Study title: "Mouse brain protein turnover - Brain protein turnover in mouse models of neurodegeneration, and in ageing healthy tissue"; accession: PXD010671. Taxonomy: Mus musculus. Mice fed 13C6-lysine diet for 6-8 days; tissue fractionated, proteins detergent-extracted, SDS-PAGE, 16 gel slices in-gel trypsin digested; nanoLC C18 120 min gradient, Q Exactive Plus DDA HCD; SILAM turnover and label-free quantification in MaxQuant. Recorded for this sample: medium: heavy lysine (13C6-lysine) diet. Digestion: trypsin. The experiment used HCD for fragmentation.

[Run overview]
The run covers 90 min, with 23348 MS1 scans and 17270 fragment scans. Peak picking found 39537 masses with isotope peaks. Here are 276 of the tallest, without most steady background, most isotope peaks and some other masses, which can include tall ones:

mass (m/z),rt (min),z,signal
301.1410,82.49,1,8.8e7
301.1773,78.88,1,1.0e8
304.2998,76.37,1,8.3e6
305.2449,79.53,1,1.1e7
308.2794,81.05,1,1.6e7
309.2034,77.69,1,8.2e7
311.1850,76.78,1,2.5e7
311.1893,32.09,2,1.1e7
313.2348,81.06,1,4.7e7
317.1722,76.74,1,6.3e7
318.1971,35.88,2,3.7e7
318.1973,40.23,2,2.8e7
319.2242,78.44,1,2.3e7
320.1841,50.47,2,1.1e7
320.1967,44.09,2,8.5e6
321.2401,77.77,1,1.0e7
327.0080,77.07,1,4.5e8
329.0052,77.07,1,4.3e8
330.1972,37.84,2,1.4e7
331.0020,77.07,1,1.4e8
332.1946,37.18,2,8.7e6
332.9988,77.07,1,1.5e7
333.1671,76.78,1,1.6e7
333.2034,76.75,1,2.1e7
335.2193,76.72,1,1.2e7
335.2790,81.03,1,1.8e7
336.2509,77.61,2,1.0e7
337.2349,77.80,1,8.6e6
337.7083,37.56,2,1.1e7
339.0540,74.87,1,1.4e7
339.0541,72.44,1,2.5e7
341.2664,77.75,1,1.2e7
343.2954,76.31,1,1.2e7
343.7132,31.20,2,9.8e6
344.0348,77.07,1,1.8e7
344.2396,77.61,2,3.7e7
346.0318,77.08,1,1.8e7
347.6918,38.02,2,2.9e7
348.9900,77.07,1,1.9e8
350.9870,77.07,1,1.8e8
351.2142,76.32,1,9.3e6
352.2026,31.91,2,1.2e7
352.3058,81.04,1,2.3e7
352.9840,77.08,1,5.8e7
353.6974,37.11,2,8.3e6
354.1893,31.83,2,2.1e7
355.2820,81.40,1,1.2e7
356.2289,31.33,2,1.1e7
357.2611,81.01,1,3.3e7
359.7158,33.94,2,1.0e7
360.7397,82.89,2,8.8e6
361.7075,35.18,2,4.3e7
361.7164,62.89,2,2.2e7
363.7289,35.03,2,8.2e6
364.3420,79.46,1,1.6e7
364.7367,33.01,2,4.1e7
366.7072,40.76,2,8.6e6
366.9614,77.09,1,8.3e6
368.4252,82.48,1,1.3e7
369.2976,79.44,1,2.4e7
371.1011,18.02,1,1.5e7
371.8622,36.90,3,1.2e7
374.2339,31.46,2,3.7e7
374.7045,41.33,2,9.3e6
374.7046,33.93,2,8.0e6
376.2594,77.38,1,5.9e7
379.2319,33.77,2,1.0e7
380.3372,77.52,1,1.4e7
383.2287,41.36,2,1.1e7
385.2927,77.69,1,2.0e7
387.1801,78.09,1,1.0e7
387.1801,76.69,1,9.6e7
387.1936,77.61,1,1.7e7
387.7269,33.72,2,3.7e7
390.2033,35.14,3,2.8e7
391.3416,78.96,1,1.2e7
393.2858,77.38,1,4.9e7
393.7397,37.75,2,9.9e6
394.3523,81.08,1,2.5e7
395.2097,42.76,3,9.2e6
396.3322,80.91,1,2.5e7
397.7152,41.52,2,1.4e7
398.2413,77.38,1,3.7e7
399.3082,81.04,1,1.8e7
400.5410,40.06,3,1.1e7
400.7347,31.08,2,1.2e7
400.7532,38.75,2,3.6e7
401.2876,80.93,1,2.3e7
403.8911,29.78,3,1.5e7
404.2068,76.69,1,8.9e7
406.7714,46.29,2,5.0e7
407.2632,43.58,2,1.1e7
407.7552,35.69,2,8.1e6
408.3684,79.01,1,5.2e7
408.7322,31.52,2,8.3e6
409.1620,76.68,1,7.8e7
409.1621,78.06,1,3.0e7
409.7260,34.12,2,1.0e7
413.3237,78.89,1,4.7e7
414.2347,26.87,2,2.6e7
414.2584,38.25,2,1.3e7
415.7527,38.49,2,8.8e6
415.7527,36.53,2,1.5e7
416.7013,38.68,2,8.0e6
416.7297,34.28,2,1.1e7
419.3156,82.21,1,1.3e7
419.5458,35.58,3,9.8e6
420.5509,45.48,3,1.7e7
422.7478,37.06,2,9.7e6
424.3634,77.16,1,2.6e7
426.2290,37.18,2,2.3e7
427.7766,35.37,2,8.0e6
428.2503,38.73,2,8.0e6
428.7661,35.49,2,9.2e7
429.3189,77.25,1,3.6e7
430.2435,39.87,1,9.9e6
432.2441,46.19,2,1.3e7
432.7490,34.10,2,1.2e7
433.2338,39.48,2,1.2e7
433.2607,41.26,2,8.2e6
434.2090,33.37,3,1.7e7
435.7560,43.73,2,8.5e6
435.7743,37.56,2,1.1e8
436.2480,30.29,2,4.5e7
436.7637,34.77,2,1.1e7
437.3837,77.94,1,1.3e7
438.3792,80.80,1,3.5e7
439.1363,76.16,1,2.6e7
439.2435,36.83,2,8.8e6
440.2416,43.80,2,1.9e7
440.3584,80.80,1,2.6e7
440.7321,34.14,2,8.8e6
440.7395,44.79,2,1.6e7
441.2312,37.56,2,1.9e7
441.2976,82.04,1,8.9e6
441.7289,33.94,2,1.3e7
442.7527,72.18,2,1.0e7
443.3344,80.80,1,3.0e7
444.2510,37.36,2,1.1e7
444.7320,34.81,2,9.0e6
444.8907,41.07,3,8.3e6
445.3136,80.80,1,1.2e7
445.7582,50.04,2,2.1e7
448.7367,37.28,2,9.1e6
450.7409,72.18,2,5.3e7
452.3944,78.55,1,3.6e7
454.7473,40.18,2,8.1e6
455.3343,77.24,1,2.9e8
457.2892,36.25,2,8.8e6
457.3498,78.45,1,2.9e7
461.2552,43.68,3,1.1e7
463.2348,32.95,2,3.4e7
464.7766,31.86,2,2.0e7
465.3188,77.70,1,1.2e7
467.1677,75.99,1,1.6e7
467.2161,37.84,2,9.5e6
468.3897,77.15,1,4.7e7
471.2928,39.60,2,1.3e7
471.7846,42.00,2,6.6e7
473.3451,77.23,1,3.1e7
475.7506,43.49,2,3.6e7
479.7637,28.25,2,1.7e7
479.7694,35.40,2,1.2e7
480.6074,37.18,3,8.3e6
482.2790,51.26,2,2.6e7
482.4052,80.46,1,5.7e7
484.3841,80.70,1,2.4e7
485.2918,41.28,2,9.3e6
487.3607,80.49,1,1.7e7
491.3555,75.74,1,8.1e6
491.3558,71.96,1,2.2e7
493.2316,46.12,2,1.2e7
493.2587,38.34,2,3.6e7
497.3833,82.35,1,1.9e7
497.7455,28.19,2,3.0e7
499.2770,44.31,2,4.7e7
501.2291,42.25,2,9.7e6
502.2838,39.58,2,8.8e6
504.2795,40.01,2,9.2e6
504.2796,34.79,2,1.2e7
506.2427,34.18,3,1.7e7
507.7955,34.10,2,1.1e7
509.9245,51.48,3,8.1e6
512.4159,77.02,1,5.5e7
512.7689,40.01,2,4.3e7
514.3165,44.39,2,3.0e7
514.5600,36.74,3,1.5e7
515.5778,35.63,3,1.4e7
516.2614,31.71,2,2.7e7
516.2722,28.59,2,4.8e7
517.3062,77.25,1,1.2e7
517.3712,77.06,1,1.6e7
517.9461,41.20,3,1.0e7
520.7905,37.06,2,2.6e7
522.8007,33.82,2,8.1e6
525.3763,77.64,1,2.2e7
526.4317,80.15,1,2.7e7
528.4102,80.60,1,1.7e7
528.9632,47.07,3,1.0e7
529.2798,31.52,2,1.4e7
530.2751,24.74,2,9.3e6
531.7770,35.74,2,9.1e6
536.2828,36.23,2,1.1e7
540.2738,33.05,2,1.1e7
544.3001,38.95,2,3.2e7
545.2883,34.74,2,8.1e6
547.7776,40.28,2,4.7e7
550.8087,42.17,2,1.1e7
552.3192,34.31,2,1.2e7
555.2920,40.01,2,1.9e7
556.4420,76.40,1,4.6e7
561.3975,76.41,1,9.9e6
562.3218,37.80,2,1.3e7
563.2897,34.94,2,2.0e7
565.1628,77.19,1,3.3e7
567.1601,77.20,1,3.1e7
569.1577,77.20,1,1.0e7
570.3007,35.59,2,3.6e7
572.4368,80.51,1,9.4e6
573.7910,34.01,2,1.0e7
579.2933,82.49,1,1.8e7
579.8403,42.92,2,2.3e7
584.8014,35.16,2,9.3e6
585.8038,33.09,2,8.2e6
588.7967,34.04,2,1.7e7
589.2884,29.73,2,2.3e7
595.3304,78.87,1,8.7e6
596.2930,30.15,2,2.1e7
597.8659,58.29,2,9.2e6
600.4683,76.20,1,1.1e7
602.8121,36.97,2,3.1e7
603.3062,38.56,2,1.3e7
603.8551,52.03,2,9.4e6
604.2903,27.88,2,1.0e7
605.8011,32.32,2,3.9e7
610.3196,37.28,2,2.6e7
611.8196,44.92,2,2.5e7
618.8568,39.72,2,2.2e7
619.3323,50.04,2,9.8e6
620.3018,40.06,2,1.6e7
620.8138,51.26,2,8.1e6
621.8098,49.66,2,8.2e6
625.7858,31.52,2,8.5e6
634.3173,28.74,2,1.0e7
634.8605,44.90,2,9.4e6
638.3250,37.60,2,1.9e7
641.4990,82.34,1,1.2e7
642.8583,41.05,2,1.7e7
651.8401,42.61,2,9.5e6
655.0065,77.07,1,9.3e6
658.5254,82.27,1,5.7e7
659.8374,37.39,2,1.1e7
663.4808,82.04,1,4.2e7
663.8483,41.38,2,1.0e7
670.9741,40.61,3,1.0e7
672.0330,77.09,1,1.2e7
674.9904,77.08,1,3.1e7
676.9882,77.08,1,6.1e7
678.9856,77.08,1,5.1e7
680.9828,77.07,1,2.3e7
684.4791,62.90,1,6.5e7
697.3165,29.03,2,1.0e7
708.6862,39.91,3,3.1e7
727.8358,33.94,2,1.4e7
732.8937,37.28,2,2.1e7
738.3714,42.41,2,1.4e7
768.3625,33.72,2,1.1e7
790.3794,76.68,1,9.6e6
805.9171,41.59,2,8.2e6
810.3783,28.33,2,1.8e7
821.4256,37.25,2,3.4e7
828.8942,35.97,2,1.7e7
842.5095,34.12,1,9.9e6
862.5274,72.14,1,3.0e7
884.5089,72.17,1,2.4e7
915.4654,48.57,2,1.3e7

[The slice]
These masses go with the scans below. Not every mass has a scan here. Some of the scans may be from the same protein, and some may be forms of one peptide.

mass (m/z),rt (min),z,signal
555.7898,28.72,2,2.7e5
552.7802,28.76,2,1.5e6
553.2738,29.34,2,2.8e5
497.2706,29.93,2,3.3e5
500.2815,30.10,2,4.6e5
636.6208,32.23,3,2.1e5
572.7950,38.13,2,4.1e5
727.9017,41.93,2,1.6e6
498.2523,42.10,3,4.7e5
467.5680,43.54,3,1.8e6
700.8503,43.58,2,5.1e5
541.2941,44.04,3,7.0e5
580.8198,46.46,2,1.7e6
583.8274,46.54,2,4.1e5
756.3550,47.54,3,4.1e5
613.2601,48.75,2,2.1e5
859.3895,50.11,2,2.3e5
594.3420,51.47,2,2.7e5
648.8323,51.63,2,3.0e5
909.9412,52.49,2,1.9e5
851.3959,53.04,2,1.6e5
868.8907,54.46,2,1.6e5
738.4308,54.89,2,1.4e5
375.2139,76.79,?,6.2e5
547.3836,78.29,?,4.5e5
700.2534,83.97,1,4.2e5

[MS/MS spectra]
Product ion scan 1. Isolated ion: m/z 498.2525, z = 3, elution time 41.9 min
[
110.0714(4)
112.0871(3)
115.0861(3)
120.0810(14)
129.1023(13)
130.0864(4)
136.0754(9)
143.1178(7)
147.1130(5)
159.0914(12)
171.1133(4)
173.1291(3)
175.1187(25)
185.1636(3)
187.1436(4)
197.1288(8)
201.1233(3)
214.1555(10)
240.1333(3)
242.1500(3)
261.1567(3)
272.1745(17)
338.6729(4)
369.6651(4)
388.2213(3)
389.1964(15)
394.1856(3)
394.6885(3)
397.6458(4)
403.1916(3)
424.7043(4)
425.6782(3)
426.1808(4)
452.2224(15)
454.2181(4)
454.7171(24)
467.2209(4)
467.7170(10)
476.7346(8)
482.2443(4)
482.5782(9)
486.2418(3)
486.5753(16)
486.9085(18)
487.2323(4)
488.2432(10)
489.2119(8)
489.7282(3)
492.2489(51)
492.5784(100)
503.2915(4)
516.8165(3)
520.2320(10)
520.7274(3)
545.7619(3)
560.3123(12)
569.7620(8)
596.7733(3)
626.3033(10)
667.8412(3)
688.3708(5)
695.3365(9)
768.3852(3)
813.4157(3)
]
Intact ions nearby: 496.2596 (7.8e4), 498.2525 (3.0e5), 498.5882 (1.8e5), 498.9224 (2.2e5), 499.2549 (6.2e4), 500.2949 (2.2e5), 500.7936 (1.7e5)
Peptide: QLIVPSEQGGALSR plus a calcium ion in place of two protons (+37.947 Da), site not determined
Certainty: 0.90
Source protein: AP-3 complex subunit beta-2 (Ap3b2, Q9JME5)
Peak assignments: 175.1187 is y1, 503.2915 is y5, 560.3123 is y6, 688.3708 is y7, 520.2320 is y10^2, 569.7620 is y11^2, 626.3033 is y12^2, 242.1500 is b2, 214.1555 is a2, 492.2489 is prec-18^3, 492.5784 is prec-17^3, 173.1291 is int LS-28, 197.1288 is int VP, 201.1233 is int LS, 112.0871 is imm. R-17

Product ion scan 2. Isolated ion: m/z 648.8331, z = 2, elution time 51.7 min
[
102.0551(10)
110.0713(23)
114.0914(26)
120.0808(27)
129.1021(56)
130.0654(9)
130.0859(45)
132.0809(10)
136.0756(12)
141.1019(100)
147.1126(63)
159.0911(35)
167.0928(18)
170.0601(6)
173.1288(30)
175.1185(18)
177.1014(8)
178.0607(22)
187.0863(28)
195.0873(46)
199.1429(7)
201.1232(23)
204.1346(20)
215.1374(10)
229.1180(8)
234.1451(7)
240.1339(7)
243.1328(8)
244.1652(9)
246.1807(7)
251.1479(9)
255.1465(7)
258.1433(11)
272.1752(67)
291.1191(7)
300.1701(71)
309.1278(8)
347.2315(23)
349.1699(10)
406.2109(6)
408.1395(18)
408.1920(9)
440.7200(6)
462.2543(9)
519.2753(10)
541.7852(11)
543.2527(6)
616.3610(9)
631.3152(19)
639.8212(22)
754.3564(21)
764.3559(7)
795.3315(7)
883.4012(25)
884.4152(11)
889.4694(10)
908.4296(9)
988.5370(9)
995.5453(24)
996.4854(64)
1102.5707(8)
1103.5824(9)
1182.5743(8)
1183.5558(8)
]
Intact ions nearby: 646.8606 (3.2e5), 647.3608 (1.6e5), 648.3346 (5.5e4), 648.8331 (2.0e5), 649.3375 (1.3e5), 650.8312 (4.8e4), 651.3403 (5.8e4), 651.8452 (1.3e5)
Peptide: LWLEYEDISK at M+1
Certainty: 0.85
Close rivals: GHNVALWAVSDK - 0.10
The evidence is split between these peptides.
Peak assignments, assuming the first: 147.1126 is y1, 234.1451 is y2, 347.2315 is y3, 462.2543 is y4, 754.3564 is y6, 883.4012 is y7, 996.4854 is y8, 1182.5743 is y9, 300.1701 is b2, 129.1021 is y1-18, 130.0859 is y1-17, 272.1752 is a2, 639.8212 is prec-17^2, 408.1395 is int YED, 102.0551 is imm. E, 136.0756 is imm. Y, 159.0911 is imm. W

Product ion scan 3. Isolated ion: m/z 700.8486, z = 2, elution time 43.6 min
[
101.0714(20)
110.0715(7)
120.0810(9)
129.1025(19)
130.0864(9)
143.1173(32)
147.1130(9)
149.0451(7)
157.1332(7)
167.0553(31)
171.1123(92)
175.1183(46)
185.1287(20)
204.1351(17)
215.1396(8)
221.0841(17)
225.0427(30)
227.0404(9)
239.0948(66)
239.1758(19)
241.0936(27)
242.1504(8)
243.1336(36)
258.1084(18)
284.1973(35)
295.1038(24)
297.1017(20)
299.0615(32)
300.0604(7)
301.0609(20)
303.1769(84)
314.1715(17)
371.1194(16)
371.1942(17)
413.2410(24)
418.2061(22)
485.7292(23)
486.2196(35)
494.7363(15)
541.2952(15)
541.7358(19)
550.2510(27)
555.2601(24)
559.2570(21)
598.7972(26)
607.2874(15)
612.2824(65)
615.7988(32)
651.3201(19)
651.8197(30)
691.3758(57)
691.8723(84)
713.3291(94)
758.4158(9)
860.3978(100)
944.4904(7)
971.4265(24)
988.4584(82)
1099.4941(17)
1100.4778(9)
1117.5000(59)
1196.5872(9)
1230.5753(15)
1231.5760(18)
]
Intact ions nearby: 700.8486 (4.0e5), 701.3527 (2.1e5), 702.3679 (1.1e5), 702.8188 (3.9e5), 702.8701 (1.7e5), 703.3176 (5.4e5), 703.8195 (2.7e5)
Peptide: VALEQFTGHDGAR
Certainty: 0.99
Source protein: Tectonin beta-propeller repeat-containing protein 1 (Tecpr1, Q80VP0)
Peak assignments: 175.1183 is y1, 303.1769 is y3, 418.2061 is y4, 555.2601 is y5, 612.2824 is y6, 713.3291 is y7, 860.3978 is y8, 988.4584 is y9, 494.7363 is y9^2, 1117.5000 is y10, 559.2570 is y10^2, 1230.5753 is y11, 615.7988 is y11^2, 651.3201 is y12^2, 171.1123 is b2, 284.1973 is b3, 413.2410 is b4, 541.2952 is b5, 971.4265 is y9-17, 485.7292 is y9-18^2, 486.2196 is y9-17^2, 1099.4941 is y10-18, 1100.4778 is y10-17, 550.2510 is y10-18^2, 607.2874 is y11-17^2, 143.1173 is a2, 157.1332 is int AL-28, 185.1287 is int AL, 215.1396 is int LE-28, 243.1336 is int LE, 258.1084 is int EQ, 314.1715 is int ALE, 371.1942 is int LEQ, 101.0714 is imm. Q, 110.0715 is imm. H, 120.0810 is imm. F, 651.8197 is y12^2 isotope, 1231.5760 is y11 isotope

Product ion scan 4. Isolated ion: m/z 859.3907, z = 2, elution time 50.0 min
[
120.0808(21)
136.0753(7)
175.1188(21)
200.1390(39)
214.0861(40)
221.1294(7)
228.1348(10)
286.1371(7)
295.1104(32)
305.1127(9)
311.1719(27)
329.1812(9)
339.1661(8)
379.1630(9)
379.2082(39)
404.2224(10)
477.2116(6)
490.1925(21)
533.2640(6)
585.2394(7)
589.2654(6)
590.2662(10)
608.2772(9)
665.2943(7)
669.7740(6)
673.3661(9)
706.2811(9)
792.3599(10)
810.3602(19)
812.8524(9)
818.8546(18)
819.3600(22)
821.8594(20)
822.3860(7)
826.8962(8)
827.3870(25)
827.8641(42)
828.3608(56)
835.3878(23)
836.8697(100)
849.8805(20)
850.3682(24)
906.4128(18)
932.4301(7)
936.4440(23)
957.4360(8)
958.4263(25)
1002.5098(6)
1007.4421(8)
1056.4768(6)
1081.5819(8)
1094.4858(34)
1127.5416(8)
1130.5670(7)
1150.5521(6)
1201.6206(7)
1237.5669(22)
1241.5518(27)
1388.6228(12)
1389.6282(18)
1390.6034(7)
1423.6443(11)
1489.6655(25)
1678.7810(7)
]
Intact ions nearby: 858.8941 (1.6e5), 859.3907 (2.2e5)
Peptide: FM[Oxidation]WSDVTGLQEC[Carbamidomethyl]TK
Certainty: 0.90
Source protein: Tectonin beta-propeller repeat-containing protein 1 (Tecpr1, Q80VP0)
Peak assignments: 665.2943 is y5, 835.3878 is y7, 936.4440 is y8, 1150.5521 is y10, 1237.5669 is y11, 1423.6443 is y12, 295.1104 is b2, 819.3600 is b7-64, 850.3682 is prec-18^2, 120.0808 is imm. F

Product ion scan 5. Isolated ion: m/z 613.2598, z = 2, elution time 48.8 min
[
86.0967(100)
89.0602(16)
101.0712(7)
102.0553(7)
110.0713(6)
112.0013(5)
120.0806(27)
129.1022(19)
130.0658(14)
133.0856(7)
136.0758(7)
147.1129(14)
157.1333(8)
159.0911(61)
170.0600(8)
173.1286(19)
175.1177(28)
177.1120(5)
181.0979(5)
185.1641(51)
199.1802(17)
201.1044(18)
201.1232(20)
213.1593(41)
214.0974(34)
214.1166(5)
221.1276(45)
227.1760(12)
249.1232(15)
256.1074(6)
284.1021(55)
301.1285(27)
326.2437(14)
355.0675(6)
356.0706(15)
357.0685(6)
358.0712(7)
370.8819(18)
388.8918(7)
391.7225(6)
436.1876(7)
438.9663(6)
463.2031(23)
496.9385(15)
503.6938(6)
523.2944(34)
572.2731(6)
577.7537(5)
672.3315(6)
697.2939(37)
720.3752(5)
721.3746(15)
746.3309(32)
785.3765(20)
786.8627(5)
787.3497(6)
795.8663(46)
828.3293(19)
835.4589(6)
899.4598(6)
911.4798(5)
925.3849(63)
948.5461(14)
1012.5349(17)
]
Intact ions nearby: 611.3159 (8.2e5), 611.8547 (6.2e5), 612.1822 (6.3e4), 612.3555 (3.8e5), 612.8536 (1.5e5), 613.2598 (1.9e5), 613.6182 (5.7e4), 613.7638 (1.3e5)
Peptide: WNPMGGFC[Carbamidomethyl]EK
Certainty: 0.98
Source protein: Tectonin beta-propeller repeat-containing protein 1 (Tecpr1, Q80VP0)
Peak assignments: 147.1129 is y1, 436.1876 is y3, 697.2939 is y6, 828.3293 is y7, 925.3849 is y8, 463.2031 is y8^2, 301.1285 is b2, 129.1022 is y1-18, 284.1021 is b2-17, 102.0553 is imm. E, 120.0806 is imm. F, 159.0911 is imm. W

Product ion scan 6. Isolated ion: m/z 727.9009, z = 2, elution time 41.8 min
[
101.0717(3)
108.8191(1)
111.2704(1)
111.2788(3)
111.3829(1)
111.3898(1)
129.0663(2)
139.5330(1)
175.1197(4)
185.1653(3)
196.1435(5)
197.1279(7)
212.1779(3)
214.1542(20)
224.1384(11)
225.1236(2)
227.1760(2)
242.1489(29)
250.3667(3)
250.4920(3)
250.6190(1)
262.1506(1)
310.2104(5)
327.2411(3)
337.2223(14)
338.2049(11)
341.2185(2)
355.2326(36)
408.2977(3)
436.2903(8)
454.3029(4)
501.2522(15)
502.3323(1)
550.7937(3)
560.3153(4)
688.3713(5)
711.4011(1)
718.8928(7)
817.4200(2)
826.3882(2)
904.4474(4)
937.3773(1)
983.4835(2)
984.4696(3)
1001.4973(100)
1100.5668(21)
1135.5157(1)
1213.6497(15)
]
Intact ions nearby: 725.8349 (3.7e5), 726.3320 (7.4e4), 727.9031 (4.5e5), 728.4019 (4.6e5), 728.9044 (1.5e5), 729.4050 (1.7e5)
Compared with scan 1, the neutral mass is about 37.95 Da lighter. Shared peaks include that scan's b2, y1, y6 and y7. Shifted by that mass, divided by the ion's charge: that scan's y10^2 to 501.2522, y11^2 to 550.7937.
Peptide: QLIVPSEQGGALSR
Certainty: 0.99
Source protein: AP-3 complex subunit beta-2 (Ap3b2, Q9JME5)
Peak assignments: 175.1197 is y1, 262.1506 is y2, 560.3153 is y6, 688.3713 is y7, 817.4200 is y8, 904.4474 is y9, 1001.4973 is y10, 501.2522 is y10^2, 1100.5668 is y11, 550.7937 is y11^2, 1213.6497 is y12, 242.1489 is b2, 355.2326 is b3, 454.3029 is b4, 983.4835 is y10-18, 984.4696 is y10-17, 224.1384 is b2-18, 225.1236 is b2-17, 337.2223 is b3-18, 338.2049 is b3-17, 436.2903 is b4-18, 101.0717 is a1, 214.1542 is a2, 327.2411 is a3, 718.8928 is prec-18^2, 129.0663 is int GA, 197.1279 is int VP, 227.1760 is int LI, 310.2104 is int IVP

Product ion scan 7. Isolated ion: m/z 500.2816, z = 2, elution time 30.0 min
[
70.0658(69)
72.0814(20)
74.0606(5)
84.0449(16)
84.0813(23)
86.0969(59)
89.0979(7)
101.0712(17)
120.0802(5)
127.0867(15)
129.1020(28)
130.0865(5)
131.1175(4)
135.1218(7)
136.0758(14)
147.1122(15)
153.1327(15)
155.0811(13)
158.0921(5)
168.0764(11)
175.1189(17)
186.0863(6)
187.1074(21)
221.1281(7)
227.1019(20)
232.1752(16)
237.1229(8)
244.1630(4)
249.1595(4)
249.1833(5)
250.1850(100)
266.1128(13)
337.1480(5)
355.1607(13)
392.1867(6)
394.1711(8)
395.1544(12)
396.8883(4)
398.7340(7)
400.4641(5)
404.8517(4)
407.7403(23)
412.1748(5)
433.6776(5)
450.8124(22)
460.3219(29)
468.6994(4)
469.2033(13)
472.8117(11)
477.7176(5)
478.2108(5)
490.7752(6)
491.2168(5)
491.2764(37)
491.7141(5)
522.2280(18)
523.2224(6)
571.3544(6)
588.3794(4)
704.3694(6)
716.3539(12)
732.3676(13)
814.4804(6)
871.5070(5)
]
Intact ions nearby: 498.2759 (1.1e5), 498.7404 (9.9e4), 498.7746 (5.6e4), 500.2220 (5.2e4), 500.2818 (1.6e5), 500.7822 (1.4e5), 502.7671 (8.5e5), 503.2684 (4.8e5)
Peptide: QGPEQPLPK[Label:13C(6)]
Certainty: 0.99
Source protein: Tectonin beta-propeller repeat-containing protein 1 (Tecpr1, Q80VP0)
Peak assignments: 153.1327 is y1, 250.1850 is y2, 460.3219 is y4, 588.3794 is y5, 814.4804 is y7, 407.7403 is y7^2, 186.0863 is b2, 135.1218 is y1-18, 232.1752 is y2-18, 571.3544 is y5-17, 398.7340 is y7-18^2, 168.0764 is b2-18, 266.1128 is b3-17, 394.1711 is b4-18, 395.1544 is b4-17, 522.2280 is b5-18, 732.3676 is b7-18, 101.0712 is a1, 158.0921 is a2, 491.2764 is prec-18^2, 127.0867 is int GP-28, 155.0811 is int GP, 227.1019 is int PE, 337.1480 is int PEQ-18, 355.1607 is int PEQ, 70.0658 is imm. P, 84.0449 is imm. E-18, 86.0969 is imm. L/I

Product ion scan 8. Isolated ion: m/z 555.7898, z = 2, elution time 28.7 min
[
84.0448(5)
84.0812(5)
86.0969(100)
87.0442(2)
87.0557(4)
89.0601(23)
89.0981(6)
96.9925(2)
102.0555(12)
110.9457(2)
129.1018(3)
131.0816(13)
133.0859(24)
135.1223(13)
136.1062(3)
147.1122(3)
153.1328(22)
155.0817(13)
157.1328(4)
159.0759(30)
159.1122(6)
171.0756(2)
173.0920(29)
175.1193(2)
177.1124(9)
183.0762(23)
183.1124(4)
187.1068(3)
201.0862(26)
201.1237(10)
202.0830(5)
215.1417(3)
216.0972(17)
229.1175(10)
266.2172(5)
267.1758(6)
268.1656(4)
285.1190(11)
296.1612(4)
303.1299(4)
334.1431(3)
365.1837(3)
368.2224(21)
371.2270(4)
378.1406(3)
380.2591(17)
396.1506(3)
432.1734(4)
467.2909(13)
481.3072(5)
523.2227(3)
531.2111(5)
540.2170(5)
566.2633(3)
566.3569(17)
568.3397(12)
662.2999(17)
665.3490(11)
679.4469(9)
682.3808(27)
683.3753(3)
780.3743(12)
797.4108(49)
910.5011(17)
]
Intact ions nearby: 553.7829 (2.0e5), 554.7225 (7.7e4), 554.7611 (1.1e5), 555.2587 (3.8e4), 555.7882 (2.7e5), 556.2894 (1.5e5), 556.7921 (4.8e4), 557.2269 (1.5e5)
Peptide: EALDNSTNLK[Label:13C(6)]
Certainty: 0.99
Source protein: Tectonin beta-propeller repeat-containing protein 1 (Tecpr1, Q80VP0)
Peak assignments: 153.1328 is y1, 266.2172 is y2, 380.2591 is y3, 481.3072 is y4, 568.3397 is y5, 682.3808 is y6, 797.4108 is y7, 910.5011 is y8, 201.0862 is b2, 135.1223 is y1-18, 136.1062 is y1-17, 665.3490 is y6-17, 780.3743 is y7-17, 183.0762 is b2-18, 296.1612 is b3-18, 102.0555 is a1, 173.0920 is a2, 201.1237 is int LD-28, 202.0830 is int NS, 216.0972 is int TN, 229.1175 is int LD, 285.1190 is int NST-18, 303.1299 is int NST, 84.0448 is imm. E-18, 86.0969 is imm. L/I, 87.0557 is imm. N

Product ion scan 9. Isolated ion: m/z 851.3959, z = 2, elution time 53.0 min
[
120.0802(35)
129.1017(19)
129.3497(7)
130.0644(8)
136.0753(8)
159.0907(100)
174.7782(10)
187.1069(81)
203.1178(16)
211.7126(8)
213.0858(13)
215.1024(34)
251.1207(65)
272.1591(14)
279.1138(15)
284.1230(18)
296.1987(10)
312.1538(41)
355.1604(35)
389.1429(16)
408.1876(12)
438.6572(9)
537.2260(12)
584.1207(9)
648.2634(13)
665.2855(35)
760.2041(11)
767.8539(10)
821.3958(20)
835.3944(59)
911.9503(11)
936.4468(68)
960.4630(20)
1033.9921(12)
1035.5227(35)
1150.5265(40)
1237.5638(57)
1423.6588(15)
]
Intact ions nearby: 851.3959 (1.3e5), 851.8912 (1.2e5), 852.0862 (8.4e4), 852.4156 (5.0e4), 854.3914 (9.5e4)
Relative to scan 4, the neutral mass is about 15.99 Da lighter. Recurring here: scan 4's y5, y7, y8, y10, y11 and y12. Moved by the same mass: that scan's b2 to 279.1138.
Peptide: FMWSDVTGLQEC[Carbamidomethyl]TK
Certainty: 0.90
Source protein: Tectonin beta-propeller repeat-containing protein 1 (Tecpr1, Q80VP0)
Peak assignments: 408.1876 is y3, 537.2260 is y4, 665.2855 is y5, 835.3944 is y7, 936.4468 is y8, 1035.5227 is y9, 1150.5265 is y10, 1237.5638 is y11, 1423.6588 is y12, 279.1138 is b2, 129.1017 is y1-18, 648.2634 is y5-17, 251.1207 is a2, 187.1069 is int DV-28, 215.1024 is int DV, 272.1591 is int TGL, 389.1429 is int WSD, 120.0802 is imm. F, 159.0907 is imm. W

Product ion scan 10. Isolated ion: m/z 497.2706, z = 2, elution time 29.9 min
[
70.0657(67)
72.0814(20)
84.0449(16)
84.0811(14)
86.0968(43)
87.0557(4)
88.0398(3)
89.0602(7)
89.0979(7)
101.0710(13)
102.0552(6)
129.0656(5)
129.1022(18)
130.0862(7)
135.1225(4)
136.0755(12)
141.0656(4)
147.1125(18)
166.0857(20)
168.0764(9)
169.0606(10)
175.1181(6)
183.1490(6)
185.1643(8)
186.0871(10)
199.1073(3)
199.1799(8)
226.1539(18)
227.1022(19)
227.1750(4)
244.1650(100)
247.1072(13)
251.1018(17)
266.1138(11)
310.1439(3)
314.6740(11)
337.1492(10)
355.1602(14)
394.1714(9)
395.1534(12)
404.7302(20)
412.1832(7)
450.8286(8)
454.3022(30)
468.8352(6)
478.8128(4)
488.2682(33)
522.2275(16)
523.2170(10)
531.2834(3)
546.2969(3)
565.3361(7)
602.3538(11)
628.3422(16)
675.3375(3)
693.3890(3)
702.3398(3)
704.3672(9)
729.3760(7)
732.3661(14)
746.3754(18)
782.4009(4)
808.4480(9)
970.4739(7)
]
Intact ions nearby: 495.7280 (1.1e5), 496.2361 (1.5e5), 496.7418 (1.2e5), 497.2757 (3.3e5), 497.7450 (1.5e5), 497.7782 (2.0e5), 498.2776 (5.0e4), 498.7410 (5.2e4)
Against scan 7, this peptide measures about 6.02 Da lighter. Recurring here: that scan's b2. Moved by the same mass, divided by the ion's charge: that scan's y1 to 147.1125, y2 to 244.1650, y4 to 454.3022, y7 to 808.4480, y7^2 to 404.7302.
Peptide: QGPEQPLPK
Certainty: 0.99
Source protein: Tectonin beta-propeller repeat-containing protein 1 (Tecpr1, Q80VP0)
Peak assignments: 147.1125 is y1, 244.1650 is y2, 454.3022 is y4, 808.4480 is y7, 404.7302 is y7^2, 186.0871 is b2, 412.1832 is b4, 129.1022 is y1-18, 130.0862 is y1-17, 226.1539 is y2-18, 565.3361 is y5-17, 693.3890 is y6-18, 168.0764 is b2-18, 169.0606 is b2-17, 266.1138 is b3-17, 394.1714 is b4-18, 395.1534 is b4-17, 522.2275 is b5-18, 523.2170 is b5-17, 732.3661 is b7-18, 101.0710 is a1, 488.2682 is prec-18^2, 199.1073 is int PE-28, 227.1022 is int PE, 337.1492 is int PEQ-18, 355.1602 is int PEQ, 70.0657 is imm. P, 84.0449 is imm. E-18, 84.0811 is imm. K-17, 86.0968 is imm. L/I, 102.0552 is imm. E

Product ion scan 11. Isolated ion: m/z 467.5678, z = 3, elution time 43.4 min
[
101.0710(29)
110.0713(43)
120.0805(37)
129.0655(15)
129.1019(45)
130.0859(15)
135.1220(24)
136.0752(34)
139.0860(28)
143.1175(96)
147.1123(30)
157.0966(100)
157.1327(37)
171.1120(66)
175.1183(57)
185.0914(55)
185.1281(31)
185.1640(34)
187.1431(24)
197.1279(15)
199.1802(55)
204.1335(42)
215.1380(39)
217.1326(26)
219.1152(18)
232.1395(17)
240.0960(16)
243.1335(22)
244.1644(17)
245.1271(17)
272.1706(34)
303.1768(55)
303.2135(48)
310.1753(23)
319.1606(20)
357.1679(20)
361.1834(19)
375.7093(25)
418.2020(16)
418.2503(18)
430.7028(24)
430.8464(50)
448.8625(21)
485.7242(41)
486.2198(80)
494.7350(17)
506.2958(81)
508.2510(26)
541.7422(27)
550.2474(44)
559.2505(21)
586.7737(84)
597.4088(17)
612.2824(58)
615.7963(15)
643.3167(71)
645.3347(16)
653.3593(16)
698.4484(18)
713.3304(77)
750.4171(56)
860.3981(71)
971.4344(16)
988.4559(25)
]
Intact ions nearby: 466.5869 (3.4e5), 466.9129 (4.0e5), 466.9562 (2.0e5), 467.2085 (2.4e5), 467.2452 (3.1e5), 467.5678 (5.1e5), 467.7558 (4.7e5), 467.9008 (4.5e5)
The same neutral mass as scan 3, in a different charge state and at about the same time. Recurring here: that scan's y4, y6, y7, y8, y9, y9^2, y10^2 and y11^2.
Peptide: VALEQFTGHDGAR
Certainty: 0.99
Source protein: Tectonin beta-propeller repeat-containing protein 1 (Tecpr1, Q80VP0)
Peak assignments: 175.1183 is y1, 303.1768 is y3, 418.2020 is y4, 612.2824 is y6, 713.3304 is y7, 357.1679 is y7^2, 860.3981 is y8, 430.7028 is y8^2, 988.4559 is y9, 494.7350 is y9^2, 559.2505 is y10^2, 615.7963 is y11^2, 171.1120 is b2, 971.4344 is y9-17, 485.7242 is y9-18^2, 486.2198 is y9-17^2, 550.2474 is y10-18^2, 143.1175 is a2, 101.0710 is imm. Q, 110.0713 is imm. H, 120.0805 is imm. F

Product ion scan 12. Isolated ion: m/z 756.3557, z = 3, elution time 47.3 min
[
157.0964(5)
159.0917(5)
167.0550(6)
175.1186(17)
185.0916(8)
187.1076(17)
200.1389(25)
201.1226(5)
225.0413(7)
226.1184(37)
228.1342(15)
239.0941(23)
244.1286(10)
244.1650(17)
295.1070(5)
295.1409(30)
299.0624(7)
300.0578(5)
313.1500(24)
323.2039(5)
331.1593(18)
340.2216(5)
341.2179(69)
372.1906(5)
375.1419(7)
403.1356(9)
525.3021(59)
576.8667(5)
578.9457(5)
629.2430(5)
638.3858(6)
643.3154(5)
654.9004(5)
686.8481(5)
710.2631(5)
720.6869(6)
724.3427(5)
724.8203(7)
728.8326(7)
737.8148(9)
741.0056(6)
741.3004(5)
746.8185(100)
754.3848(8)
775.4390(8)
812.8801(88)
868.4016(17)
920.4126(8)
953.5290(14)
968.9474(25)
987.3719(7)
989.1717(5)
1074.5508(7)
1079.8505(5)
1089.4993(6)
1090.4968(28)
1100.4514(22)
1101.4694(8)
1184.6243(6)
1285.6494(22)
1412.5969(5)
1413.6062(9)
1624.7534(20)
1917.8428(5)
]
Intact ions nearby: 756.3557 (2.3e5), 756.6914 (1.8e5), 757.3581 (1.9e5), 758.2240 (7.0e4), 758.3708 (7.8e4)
Peptide: GSVSPSQPAGDC[Carbamidomethyl]WYHIPSPPK
Certainty: 0.99
Source protein: Tectonin beta-propeller repeat-containing protein 1 (Tecpr1, Q80VP0)
Peak assignments: 244.1650 is y2, 341.2179 is y3, 525.3021 is y5, 638.3858 is y6, 775.4390 is y7, 728.8326 is y12^2, 1624.7534 is y14, 812.8801 is y14^2, 968.9474 is y17^2, 244.1286 is b3, 331.1593 is b4, 868.4016 is b10, 920.4126 is b17^2, 226.1184 is b3-18, 313.1500 is b4-18, 157.0964 is int SP-28, 185.0916 is int SP, 187.1076 is int SV, 159.0917 is imm. W

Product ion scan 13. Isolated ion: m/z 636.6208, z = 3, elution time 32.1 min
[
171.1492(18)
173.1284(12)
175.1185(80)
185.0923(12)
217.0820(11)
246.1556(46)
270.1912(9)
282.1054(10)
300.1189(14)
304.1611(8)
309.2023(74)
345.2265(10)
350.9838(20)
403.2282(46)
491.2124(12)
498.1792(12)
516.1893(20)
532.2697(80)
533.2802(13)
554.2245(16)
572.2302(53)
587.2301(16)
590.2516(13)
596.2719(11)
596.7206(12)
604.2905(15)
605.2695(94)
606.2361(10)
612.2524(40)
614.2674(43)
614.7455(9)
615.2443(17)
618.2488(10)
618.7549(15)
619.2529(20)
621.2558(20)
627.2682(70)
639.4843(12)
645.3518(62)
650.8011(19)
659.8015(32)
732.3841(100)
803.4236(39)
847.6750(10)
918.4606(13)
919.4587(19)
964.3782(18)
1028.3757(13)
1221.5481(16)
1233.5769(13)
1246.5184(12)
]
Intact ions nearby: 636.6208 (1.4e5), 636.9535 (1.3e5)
Peptide: GSGTESAPSDTDASLEVER
Certainty: 0.99
Source protein: Tectonin beta-propeller repeat-containing protein 1 (Tecpr1, Q80VP0)
Peak assignments: 175.1185 is y1, 304.1611 is y2, 403.2282 is y3, 532.2697 is y4, 645.3518 is y5, 732.3841 is y6, 803.4236 is y7, 918.4606 is y8, 1221.5481 is y11, 659.8015 is y12^2, 650.8011 is y12-18^2, 572.2302 is b7-18, 185.0923 is int PS, 217.0820 is int ES, 282.1054 is int PSD-18, 300.1189 is int PSD, 516.1893 is int PSDTD, 587.2301 is int PSDTDA

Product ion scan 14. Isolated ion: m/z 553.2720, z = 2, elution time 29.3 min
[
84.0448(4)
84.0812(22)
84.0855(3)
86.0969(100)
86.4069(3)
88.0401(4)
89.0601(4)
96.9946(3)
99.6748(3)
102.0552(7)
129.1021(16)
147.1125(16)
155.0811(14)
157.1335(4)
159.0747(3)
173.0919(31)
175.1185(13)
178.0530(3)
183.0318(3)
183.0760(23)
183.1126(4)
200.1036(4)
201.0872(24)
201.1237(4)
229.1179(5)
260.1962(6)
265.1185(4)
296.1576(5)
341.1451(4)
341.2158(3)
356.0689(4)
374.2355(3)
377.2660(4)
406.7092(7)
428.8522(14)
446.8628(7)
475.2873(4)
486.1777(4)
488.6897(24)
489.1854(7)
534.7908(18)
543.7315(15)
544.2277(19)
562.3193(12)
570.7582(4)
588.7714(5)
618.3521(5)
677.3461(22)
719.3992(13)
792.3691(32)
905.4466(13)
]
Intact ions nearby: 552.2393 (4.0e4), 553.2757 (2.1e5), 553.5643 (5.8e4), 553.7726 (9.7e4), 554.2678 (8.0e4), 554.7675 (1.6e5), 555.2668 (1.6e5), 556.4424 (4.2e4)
Compared with scan 8, this peptide measures about 5.04 Da lighter. Shared peaks include that scan's b2. Shifted by that mass: that scan's y6 to 677.3461, y7 to 792.3691, y8 to 905.4466.
Peptide: EALDN[Deamidated]STNLK
Certainty: 0.99
Source protein: Tectonin beta-propeller repeat-containing protein 1 (Tecpr1, Q80VP0)
Peak assignments: 147.1125 is y1, 260.1962 is y2, 374.2355 is y3, 475.2873 is y4, 562.3193 is y5, 677.3461 is y6, 792.3691 is y7, 905.4466 is y8, 201.0872 is b2, 544.2277 is b5, 129.1021 is y1-18, 183.0760 is b2-18, 296.1576 is b3-18, 102.0552 is a1, 173.0919 is a2, 201.1237 is int LD-28, 229.1179 is int LD, 84.0448 is imm. E-18, 84.0812 is imm. K-17, 86.0969 is imm. L/I, 88.0401 is imm. D

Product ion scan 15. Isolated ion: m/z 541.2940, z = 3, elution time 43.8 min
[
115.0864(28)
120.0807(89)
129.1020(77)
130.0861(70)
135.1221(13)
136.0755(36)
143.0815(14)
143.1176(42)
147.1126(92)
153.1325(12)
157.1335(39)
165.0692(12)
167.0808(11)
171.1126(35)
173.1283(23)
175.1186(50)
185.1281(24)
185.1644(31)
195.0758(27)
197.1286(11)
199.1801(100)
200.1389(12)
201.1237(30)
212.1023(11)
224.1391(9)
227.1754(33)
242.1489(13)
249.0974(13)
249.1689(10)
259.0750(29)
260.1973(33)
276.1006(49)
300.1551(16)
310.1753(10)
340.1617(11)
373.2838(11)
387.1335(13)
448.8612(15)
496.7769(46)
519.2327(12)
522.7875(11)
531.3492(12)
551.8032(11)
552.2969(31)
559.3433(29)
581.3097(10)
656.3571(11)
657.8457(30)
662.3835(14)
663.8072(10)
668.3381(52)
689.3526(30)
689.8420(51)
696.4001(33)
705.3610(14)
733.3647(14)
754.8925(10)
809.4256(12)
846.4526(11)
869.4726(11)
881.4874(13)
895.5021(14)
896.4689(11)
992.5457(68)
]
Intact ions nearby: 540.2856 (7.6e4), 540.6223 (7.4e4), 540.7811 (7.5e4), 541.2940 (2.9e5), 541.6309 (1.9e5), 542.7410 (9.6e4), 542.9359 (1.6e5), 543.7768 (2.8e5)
Peptide: LLQM[Oxidation]QPAQHGEIIK
Certainty: 0.99
Source protein: AP-3 complex subunit beta-2 (Ap3b2, Q9JME5)
Peak assignments: 147.1126 is y1, 260.1973 is y2, 373.2838 is y3, 559.3433 is y5, 696.4001 is y6, 895.5021 is y8, 992.5457 is y9, 496.7769 is y9^2, 754.8925 is y13^2, 227.1754 is b2, 129.1020 is y1-18, 130.0861 is y1-17, 551.8032 is y10-18^2, 552.2969 is y10-17^2, 689.3526 is y12-18^2, 689.8420 is y12-17^2, 199.1801 is a2, 300.1551 is int GEI

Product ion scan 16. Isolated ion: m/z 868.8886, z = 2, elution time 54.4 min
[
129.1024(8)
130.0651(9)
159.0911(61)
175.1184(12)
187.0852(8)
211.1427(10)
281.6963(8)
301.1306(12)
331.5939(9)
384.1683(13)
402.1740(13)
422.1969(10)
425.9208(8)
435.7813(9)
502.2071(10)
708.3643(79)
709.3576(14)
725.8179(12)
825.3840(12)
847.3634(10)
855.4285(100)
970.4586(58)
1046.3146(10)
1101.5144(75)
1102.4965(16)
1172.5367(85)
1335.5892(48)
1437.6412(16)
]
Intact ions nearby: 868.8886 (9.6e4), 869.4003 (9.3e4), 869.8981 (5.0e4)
Peptide: GGWTYAMDFPATYTR
Certainty: 0.99
Source protein: Tectonin beta-propeller repeat-containing protein 1 (Tecpr1, Q80VP0)
Peak assignments: 175.1184 is y1, 708.3643 is y6, 855.4285 is y7, 970.4586 is y8, 1101.5144 is y9, 1172.5367 is y10, 1335.5892 is y11, 301.1306 is b3, 402.1740 is b4, 422.1969 is y3-17, 384.1683 is b4-18, 159.0911 is imm. W

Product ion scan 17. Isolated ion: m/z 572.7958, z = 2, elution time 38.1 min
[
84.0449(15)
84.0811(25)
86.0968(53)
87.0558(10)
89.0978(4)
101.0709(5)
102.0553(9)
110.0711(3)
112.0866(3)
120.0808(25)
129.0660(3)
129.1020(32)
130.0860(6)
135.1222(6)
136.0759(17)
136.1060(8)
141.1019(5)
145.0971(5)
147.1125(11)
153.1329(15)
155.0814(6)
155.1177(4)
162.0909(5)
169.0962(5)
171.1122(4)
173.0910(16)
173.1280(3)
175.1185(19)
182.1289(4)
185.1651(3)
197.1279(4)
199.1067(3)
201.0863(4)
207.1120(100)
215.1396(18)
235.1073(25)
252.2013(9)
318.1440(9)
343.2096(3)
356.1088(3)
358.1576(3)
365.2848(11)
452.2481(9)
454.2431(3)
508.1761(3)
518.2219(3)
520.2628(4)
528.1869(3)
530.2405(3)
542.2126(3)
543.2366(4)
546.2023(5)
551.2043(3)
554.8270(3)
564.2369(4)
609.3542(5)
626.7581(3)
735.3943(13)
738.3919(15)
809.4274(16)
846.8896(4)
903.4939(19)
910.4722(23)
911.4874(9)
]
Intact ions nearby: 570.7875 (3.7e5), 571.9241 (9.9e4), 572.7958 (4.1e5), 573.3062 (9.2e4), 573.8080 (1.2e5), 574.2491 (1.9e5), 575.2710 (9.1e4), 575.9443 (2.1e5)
Peptide: SFTAEEDIVK[Label:13C(6)]
Certainty: 0.99
Source protein: AP-3 complex subunit beta-2 (Ap3b2, Q9JME5)
Peak assignments: 153.1329 is y1, 252.2013 is y2, 365.2848 is y3, 609.3542 is y5, 738.3919 is y6, 809.4274 is y7, 910.4722 is y8, 235.1073 is b2, 135.1222 is y1-18, 136.1060 is y1-17, 318.1440 is b3-18, 518.2219 is b5-18, 207.1120 is a2, 145.0971 is int TA-28, 155.0814 is int TA-18, 173.0910 is int TA, 201.0863 is int AE, 358.1576 is int EDI, 84.0449 is imm. E-18, 86.0968 is imm. L/I, 102.0553 is imm. E, 120.0808 is imm. F

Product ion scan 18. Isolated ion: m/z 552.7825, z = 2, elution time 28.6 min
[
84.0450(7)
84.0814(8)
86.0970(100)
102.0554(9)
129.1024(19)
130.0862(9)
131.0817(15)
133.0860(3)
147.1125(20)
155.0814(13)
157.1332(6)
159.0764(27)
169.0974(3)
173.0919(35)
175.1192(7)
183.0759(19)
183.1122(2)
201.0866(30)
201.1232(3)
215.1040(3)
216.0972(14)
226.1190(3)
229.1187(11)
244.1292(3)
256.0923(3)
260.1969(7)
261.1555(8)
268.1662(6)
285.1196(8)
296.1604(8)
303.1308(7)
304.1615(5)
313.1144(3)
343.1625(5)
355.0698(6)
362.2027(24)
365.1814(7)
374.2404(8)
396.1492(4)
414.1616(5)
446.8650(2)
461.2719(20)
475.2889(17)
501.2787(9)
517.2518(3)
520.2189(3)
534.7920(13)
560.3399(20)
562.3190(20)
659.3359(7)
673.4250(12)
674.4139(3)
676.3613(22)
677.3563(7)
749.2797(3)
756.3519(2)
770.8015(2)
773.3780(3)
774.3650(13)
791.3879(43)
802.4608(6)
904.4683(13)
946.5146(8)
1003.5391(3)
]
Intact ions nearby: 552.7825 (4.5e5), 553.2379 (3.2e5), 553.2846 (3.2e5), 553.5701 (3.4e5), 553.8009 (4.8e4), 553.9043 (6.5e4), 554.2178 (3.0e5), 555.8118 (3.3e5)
Compared with scan 14, this peptide measures about 0.98 Da lighter. Shared peaks include that scan's b2, y1, y2, y3, y4 and y5. Shifted by that mass: scan 14's y6 to 676.3613, y7 to 791.3879, y8 to 904.4683.
Peptide: EALDNSTNLK
Certainty: 0.99
Source protein: Tectonin beta-propeller repeat-containing protein 1 (Tecpr1, Q80VP0)
Peak assignments: 147.1125 is y1, 260.1969 is y2, 374.2404 is y3, 475.2889 is y4, 562.3190 is y5, 676.3613 is y6, 791.3879 is y7, 904.4683 is y8, 201.0866 is b2, 129.1024 is y1-18, 130.0862 is y1-17, 659.3359 is y6-17, 773.3780 is y7-18, 774.3650 is y7-17, 183.0759 is b2-18, 296.1604 is b3-18, 102.0554 is a1, 173.0919 is a2, 201.1232 is int LD-28, 216.0972 is int TN, 229.1187 is int LD, 285.1196 is int NST-18, 303.1308 is int NST, 343.1625 is int LDN, 84.0450 is imm. E-18, 84.0814 is imm. K-17, 86.0970 is imm. L/I

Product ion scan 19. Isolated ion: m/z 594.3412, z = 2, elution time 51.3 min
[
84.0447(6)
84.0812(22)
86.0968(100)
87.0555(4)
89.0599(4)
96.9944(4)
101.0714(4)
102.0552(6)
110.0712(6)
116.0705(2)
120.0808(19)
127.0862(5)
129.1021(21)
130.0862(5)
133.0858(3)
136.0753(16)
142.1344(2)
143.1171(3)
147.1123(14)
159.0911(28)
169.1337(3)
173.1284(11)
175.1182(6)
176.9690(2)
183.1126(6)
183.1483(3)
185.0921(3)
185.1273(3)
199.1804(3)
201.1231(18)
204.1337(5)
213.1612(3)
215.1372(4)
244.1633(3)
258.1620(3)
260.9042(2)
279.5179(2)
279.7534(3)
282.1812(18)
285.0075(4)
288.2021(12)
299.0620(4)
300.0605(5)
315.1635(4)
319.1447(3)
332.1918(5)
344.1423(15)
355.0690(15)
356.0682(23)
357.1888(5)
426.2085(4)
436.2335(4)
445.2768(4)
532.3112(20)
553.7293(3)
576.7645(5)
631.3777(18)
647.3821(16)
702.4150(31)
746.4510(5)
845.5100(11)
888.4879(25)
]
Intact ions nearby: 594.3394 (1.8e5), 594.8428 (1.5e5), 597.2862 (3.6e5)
Peptide: LSVWAVSLQGK
Certainty: 0.99
Source protein: Tectonin beta-propeller repeat-containing protein 1 (Tecpr1, Q80VP0)
Peak assignments: 147.1123 is y1, 204.1337 is y2, 332.1918 is y3, 445.2768 is y4, 532.3112 is y5, 631.3777 is y6, 702.4150 is y7, 888.4879 is y8, 201.1231 is b2, 129.1021 is y1-18, 130.0862 is y1-17, 315.1635 is y3-17, 436.2335 is y8-17^2, 183.1126 is b2-18, 282.1812 is b3-18, 173.1284 is a2, 357.1888 is int VWA, 84.0447 is imm. Q-17, 84.0812 is imm. K-17, 86.0968 is imm. L/I, 101.0714 is imm. Q, 159.0911 is imm. W

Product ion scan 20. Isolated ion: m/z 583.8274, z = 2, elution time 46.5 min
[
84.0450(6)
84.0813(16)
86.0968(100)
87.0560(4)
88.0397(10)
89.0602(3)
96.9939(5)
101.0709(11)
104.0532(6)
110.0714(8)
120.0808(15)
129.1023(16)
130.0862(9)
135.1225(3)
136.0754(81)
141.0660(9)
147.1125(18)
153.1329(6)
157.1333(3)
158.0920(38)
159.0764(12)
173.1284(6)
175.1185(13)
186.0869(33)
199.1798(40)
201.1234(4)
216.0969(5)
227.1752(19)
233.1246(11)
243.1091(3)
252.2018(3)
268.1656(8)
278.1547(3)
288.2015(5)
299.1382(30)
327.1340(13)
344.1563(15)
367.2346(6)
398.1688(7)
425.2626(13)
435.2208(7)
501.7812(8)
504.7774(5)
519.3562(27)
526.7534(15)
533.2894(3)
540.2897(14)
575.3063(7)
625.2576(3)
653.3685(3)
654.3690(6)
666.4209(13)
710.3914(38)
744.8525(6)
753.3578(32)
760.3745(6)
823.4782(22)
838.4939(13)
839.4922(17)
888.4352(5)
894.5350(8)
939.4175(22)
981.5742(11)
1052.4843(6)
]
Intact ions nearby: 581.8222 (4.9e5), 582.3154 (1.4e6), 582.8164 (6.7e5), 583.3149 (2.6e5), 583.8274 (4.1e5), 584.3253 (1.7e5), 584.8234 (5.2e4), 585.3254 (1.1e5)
Peptide: NASDLFPAVVK[Label:13C(6)]
Certainty: 0.60
Close rivals: none of these - 0.40
Source protein: AP-3 complex subunit beta-2 (Ap3b2, Q9JME5), if the peptide is right
Peak assignments: 153.1329 is y1, 252.2018 is y2, 519.3562 is y5, 666.4209 is y6, 894.5350 is y8, 981.5742 is y9, 186.0869 is b2, 135.1225 is y1-18, 87.0560 is a1, 158.0920 is a2, 575.3063 is prec-17^2, 268.1656 is int PAV, 367.2346 is int PAVV, 86.0968 is imm. L/I, 88.0397 is imm. D, 120.0808 is imm. F

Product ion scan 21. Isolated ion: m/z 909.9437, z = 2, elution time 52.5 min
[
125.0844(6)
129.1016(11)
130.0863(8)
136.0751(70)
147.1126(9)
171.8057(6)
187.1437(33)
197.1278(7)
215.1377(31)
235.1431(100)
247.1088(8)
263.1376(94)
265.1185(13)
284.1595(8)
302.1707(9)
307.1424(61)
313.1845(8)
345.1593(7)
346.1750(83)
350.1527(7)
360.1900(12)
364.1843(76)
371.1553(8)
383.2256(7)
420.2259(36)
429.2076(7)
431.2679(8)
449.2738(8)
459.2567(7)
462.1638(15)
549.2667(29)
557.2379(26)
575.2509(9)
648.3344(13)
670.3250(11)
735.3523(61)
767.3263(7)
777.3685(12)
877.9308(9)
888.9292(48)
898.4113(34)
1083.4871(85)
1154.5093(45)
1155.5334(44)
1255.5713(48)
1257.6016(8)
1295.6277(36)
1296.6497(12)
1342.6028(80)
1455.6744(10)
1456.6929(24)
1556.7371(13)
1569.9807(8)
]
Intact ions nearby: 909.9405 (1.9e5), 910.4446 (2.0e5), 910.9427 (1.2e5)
Peptide: VYTLSTAGQYWELC[Carbamidomethyl]K
Certainty: 0.99
Source protein: Tectonin beta-propeller repeat-containing protein 1 (Tecpr1, Q80VP0)
Peak assignments: 147.1126 is y1, 307.1424 is y2, 420.2259 is y3, 549.2667 is y4, 735.3523 is y5, 898.4113 is y6, 1083.4871 is y8, 1255.5713 is y10, 1342.6028 is y11, 1455.6744 is y12, 1556.7371 is y13, 263.1376 is b2, 364.1843 is b3, 129.1016 is y1-18, 130.0863 is y1-17, 346.1750 is b3-18, 459.2567 is b4-18, 235.1431 is a2, 187.1437 is int TL-28, 197.1278 is int TL-18, 215.1377 is int TL, 247.1088 is int YT-18, 265.1185 is int YT, 284.1595 is int TLS-18, 302.1707 is int TLS, 429.2076 is int WEL, 136.0751 is imm. Y

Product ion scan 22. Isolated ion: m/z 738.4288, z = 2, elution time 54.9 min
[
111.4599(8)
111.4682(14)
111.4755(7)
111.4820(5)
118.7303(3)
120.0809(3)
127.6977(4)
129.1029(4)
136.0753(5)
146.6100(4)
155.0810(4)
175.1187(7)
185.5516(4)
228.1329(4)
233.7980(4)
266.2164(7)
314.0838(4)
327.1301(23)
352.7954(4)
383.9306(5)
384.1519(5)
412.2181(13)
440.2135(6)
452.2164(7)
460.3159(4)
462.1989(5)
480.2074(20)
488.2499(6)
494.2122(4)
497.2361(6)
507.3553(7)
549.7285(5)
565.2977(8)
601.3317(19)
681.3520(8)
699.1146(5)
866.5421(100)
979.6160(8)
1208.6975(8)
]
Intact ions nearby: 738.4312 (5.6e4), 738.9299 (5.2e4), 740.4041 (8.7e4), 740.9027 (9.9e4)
Peptide: IGPDNLPYVQILK[Label:13C(6)]
Certainty: 0.80
Close rivals: none of these - 0.20
Source protein: Fibroblast growth factor receptor 1 (Fgfr1, P16092), if the peptide is right
Peak assignments: 266.2164 is y2, 507.3553 is y4, 866.5421 is y7, 979.6160 is y8, 1208.6975 is y10, 497.2361 is b5, 480.2074 is b5-17, 155.0810 is int GP, 228.1329 is int NL, 327.1301 is int PDN, 384.1519 is int GPDN, 440.2135 is int PDNL, 488.2499 is int NLPY, 601.3317 is int PYVQI, 136.0753 is imm. Y

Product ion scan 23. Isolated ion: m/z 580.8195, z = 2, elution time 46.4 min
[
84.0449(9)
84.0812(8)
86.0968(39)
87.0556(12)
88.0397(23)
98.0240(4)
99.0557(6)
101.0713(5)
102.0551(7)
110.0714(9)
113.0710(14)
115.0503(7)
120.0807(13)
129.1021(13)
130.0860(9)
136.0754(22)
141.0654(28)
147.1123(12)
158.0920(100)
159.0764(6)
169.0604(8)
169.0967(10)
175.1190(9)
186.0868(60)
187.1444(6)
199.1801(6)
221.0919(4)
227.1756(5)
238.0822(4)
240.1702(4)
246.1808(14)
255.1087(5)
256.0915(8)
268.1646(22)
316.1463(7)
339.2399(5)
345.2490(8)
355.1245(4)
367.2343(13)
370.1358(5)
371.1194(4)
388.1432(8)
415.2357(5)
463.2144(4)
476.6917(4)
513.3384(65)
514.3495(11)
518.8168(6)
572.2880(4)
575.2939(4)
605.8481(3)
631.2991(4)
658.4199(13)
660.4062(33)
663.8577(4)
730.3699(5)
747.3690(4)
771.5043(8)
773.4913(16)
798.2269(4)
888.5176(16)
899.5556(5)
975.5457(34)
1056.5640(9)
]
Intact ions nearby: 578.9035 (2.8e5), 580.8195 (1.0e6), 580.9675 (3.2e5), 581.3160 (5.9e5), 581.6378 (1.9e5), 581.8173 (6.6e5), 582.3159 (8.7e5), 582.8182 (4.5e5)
Peptide: NASDLFPAVVK
Certainty: 0.99
Source protein: AP-3 complex subunit beta-2 (Ap3b2, Q9JME5)
Peak assignments: 147.1123 is y1, 246.1808 is y2, 345.2490 is y3, 513.3384 is y5, 660.4062 is y6, 773.4913 is y7, 888.5176 is y8, 975.5457 is y9, 186.0868 is b2, 388.1432 is b4, 129.1021 is y1-18, 130.0860 is y1-17, 169.0604 is b2-17, 255.1087 is b3-18, 256.0915 is b3-17, 370.1358 is b4-18, 371.1194 is b4-17, 87.0556 is a1, 158.0920 is a2, 141.0654 is int AS-18, 159.0764 is int AS, 169.0967 is int PA, 268.1646 is int PAV, 367.2343 is int PAVV, 415.2357 is int FPAV, 463.2144 is int SDLF, 84.0812 is imm. K-17, 86.0968 is imm. L/I, 88.0397 is imm. D, 120.0807 is imm. F

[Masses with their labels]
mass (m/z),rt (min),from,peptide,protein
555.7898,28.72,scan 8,EALDNSTNLK[Label:13C(6)],Tecpr1
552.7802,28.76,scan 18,EALDNSTNLK,Tecpr1
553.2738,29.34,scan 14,EALDN[Deamidated]STNLK,Tecpr1
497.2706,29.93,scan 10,QGPEQPLPK,Tecpr1
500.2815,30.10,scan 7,QGPEQPLPK[Label:13C(6)],Tecpr1
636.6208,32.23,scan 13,GSGTESAPSDTDASLEVER,Tecpr1
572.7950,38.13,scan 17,SFTAEEDIVK[Label:13C(6)],Ap3b2
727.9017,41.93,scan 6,QLIVPSEQGGALSR,Ap3b2
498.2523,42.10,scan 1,QLIVPSEQGGALSR with a calcium ion in place of two protons (+37.947 Da) (unlocalised),Ap3b2
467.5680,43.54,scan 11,VALEQFTGHDGAR,Tecpr1
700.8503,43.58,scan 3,VALEQFTGHDGAR,Tecpr1
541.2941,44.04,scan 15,LLQM[Oxidation]QPAQHGEIIK,Ap3b2
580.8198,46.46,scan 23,NASDLFPAVVK,Ap3b2
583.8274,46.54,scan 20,NASDLFPAVVK[Label:13C(6)] (uncertain),"Ap3b2, if the peptide is right"
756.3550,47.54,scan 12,GSVSPSQPAGDC[Carbamidomethyl]WYHIPSPPK,Tecpr1
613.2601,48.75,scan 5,WNPMGGFC[Carbamidomethyl]EK,Tecpr1
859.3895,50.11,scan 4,FM[Oxidation]WSDVTGLQEC[Carbamidomethyl]TK,Tecpr1
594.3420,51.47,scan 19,LSVWAVSLQGK,Tecpr1
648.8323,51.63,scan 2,LWLEYEDISK at M+1,-
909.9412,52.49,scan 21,VYTLSTAGQYWELC[Carbamidomethyl]K,Tecpr1
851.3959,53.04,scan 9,FMWSDVTGLQEC[Carbamidomethyl]TK,Tecpr1
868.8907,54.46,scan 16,GGWTYAMDFPATYTR,Tecpr1
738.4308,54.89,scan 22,IGPDNLPYVQILK[Label:13C(6)] (uncertain),"Fgfr1, if the peptide is right"
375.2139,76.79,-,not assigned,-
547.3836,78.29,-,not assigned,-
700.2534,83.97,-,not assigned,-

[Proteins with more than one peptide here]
- Scans 1, 6, 15, 17 and 23: 4 peptides of AP-3 complex subunit beta-2 (Ap3b2, Q9JME5). These scans cover residues 70-80, 473-486, 529-538 and 584-597 of its 1082 residues. Scan 20 may belong here too.
- Scans 3, 4, 5, 7, 8, 9, 10, 11, 12, 13, 14, 16, 18, 19 and 21: 10 peptides of Tectonin beta-propeller repeat-containing protein 1 (Tecpr1, Q80VP0). These scans cover residues 15-29, 77-86, 136-150, 209-219, 405-442, 636-648, 850-863 and 1018-1038 of its 1166 residues.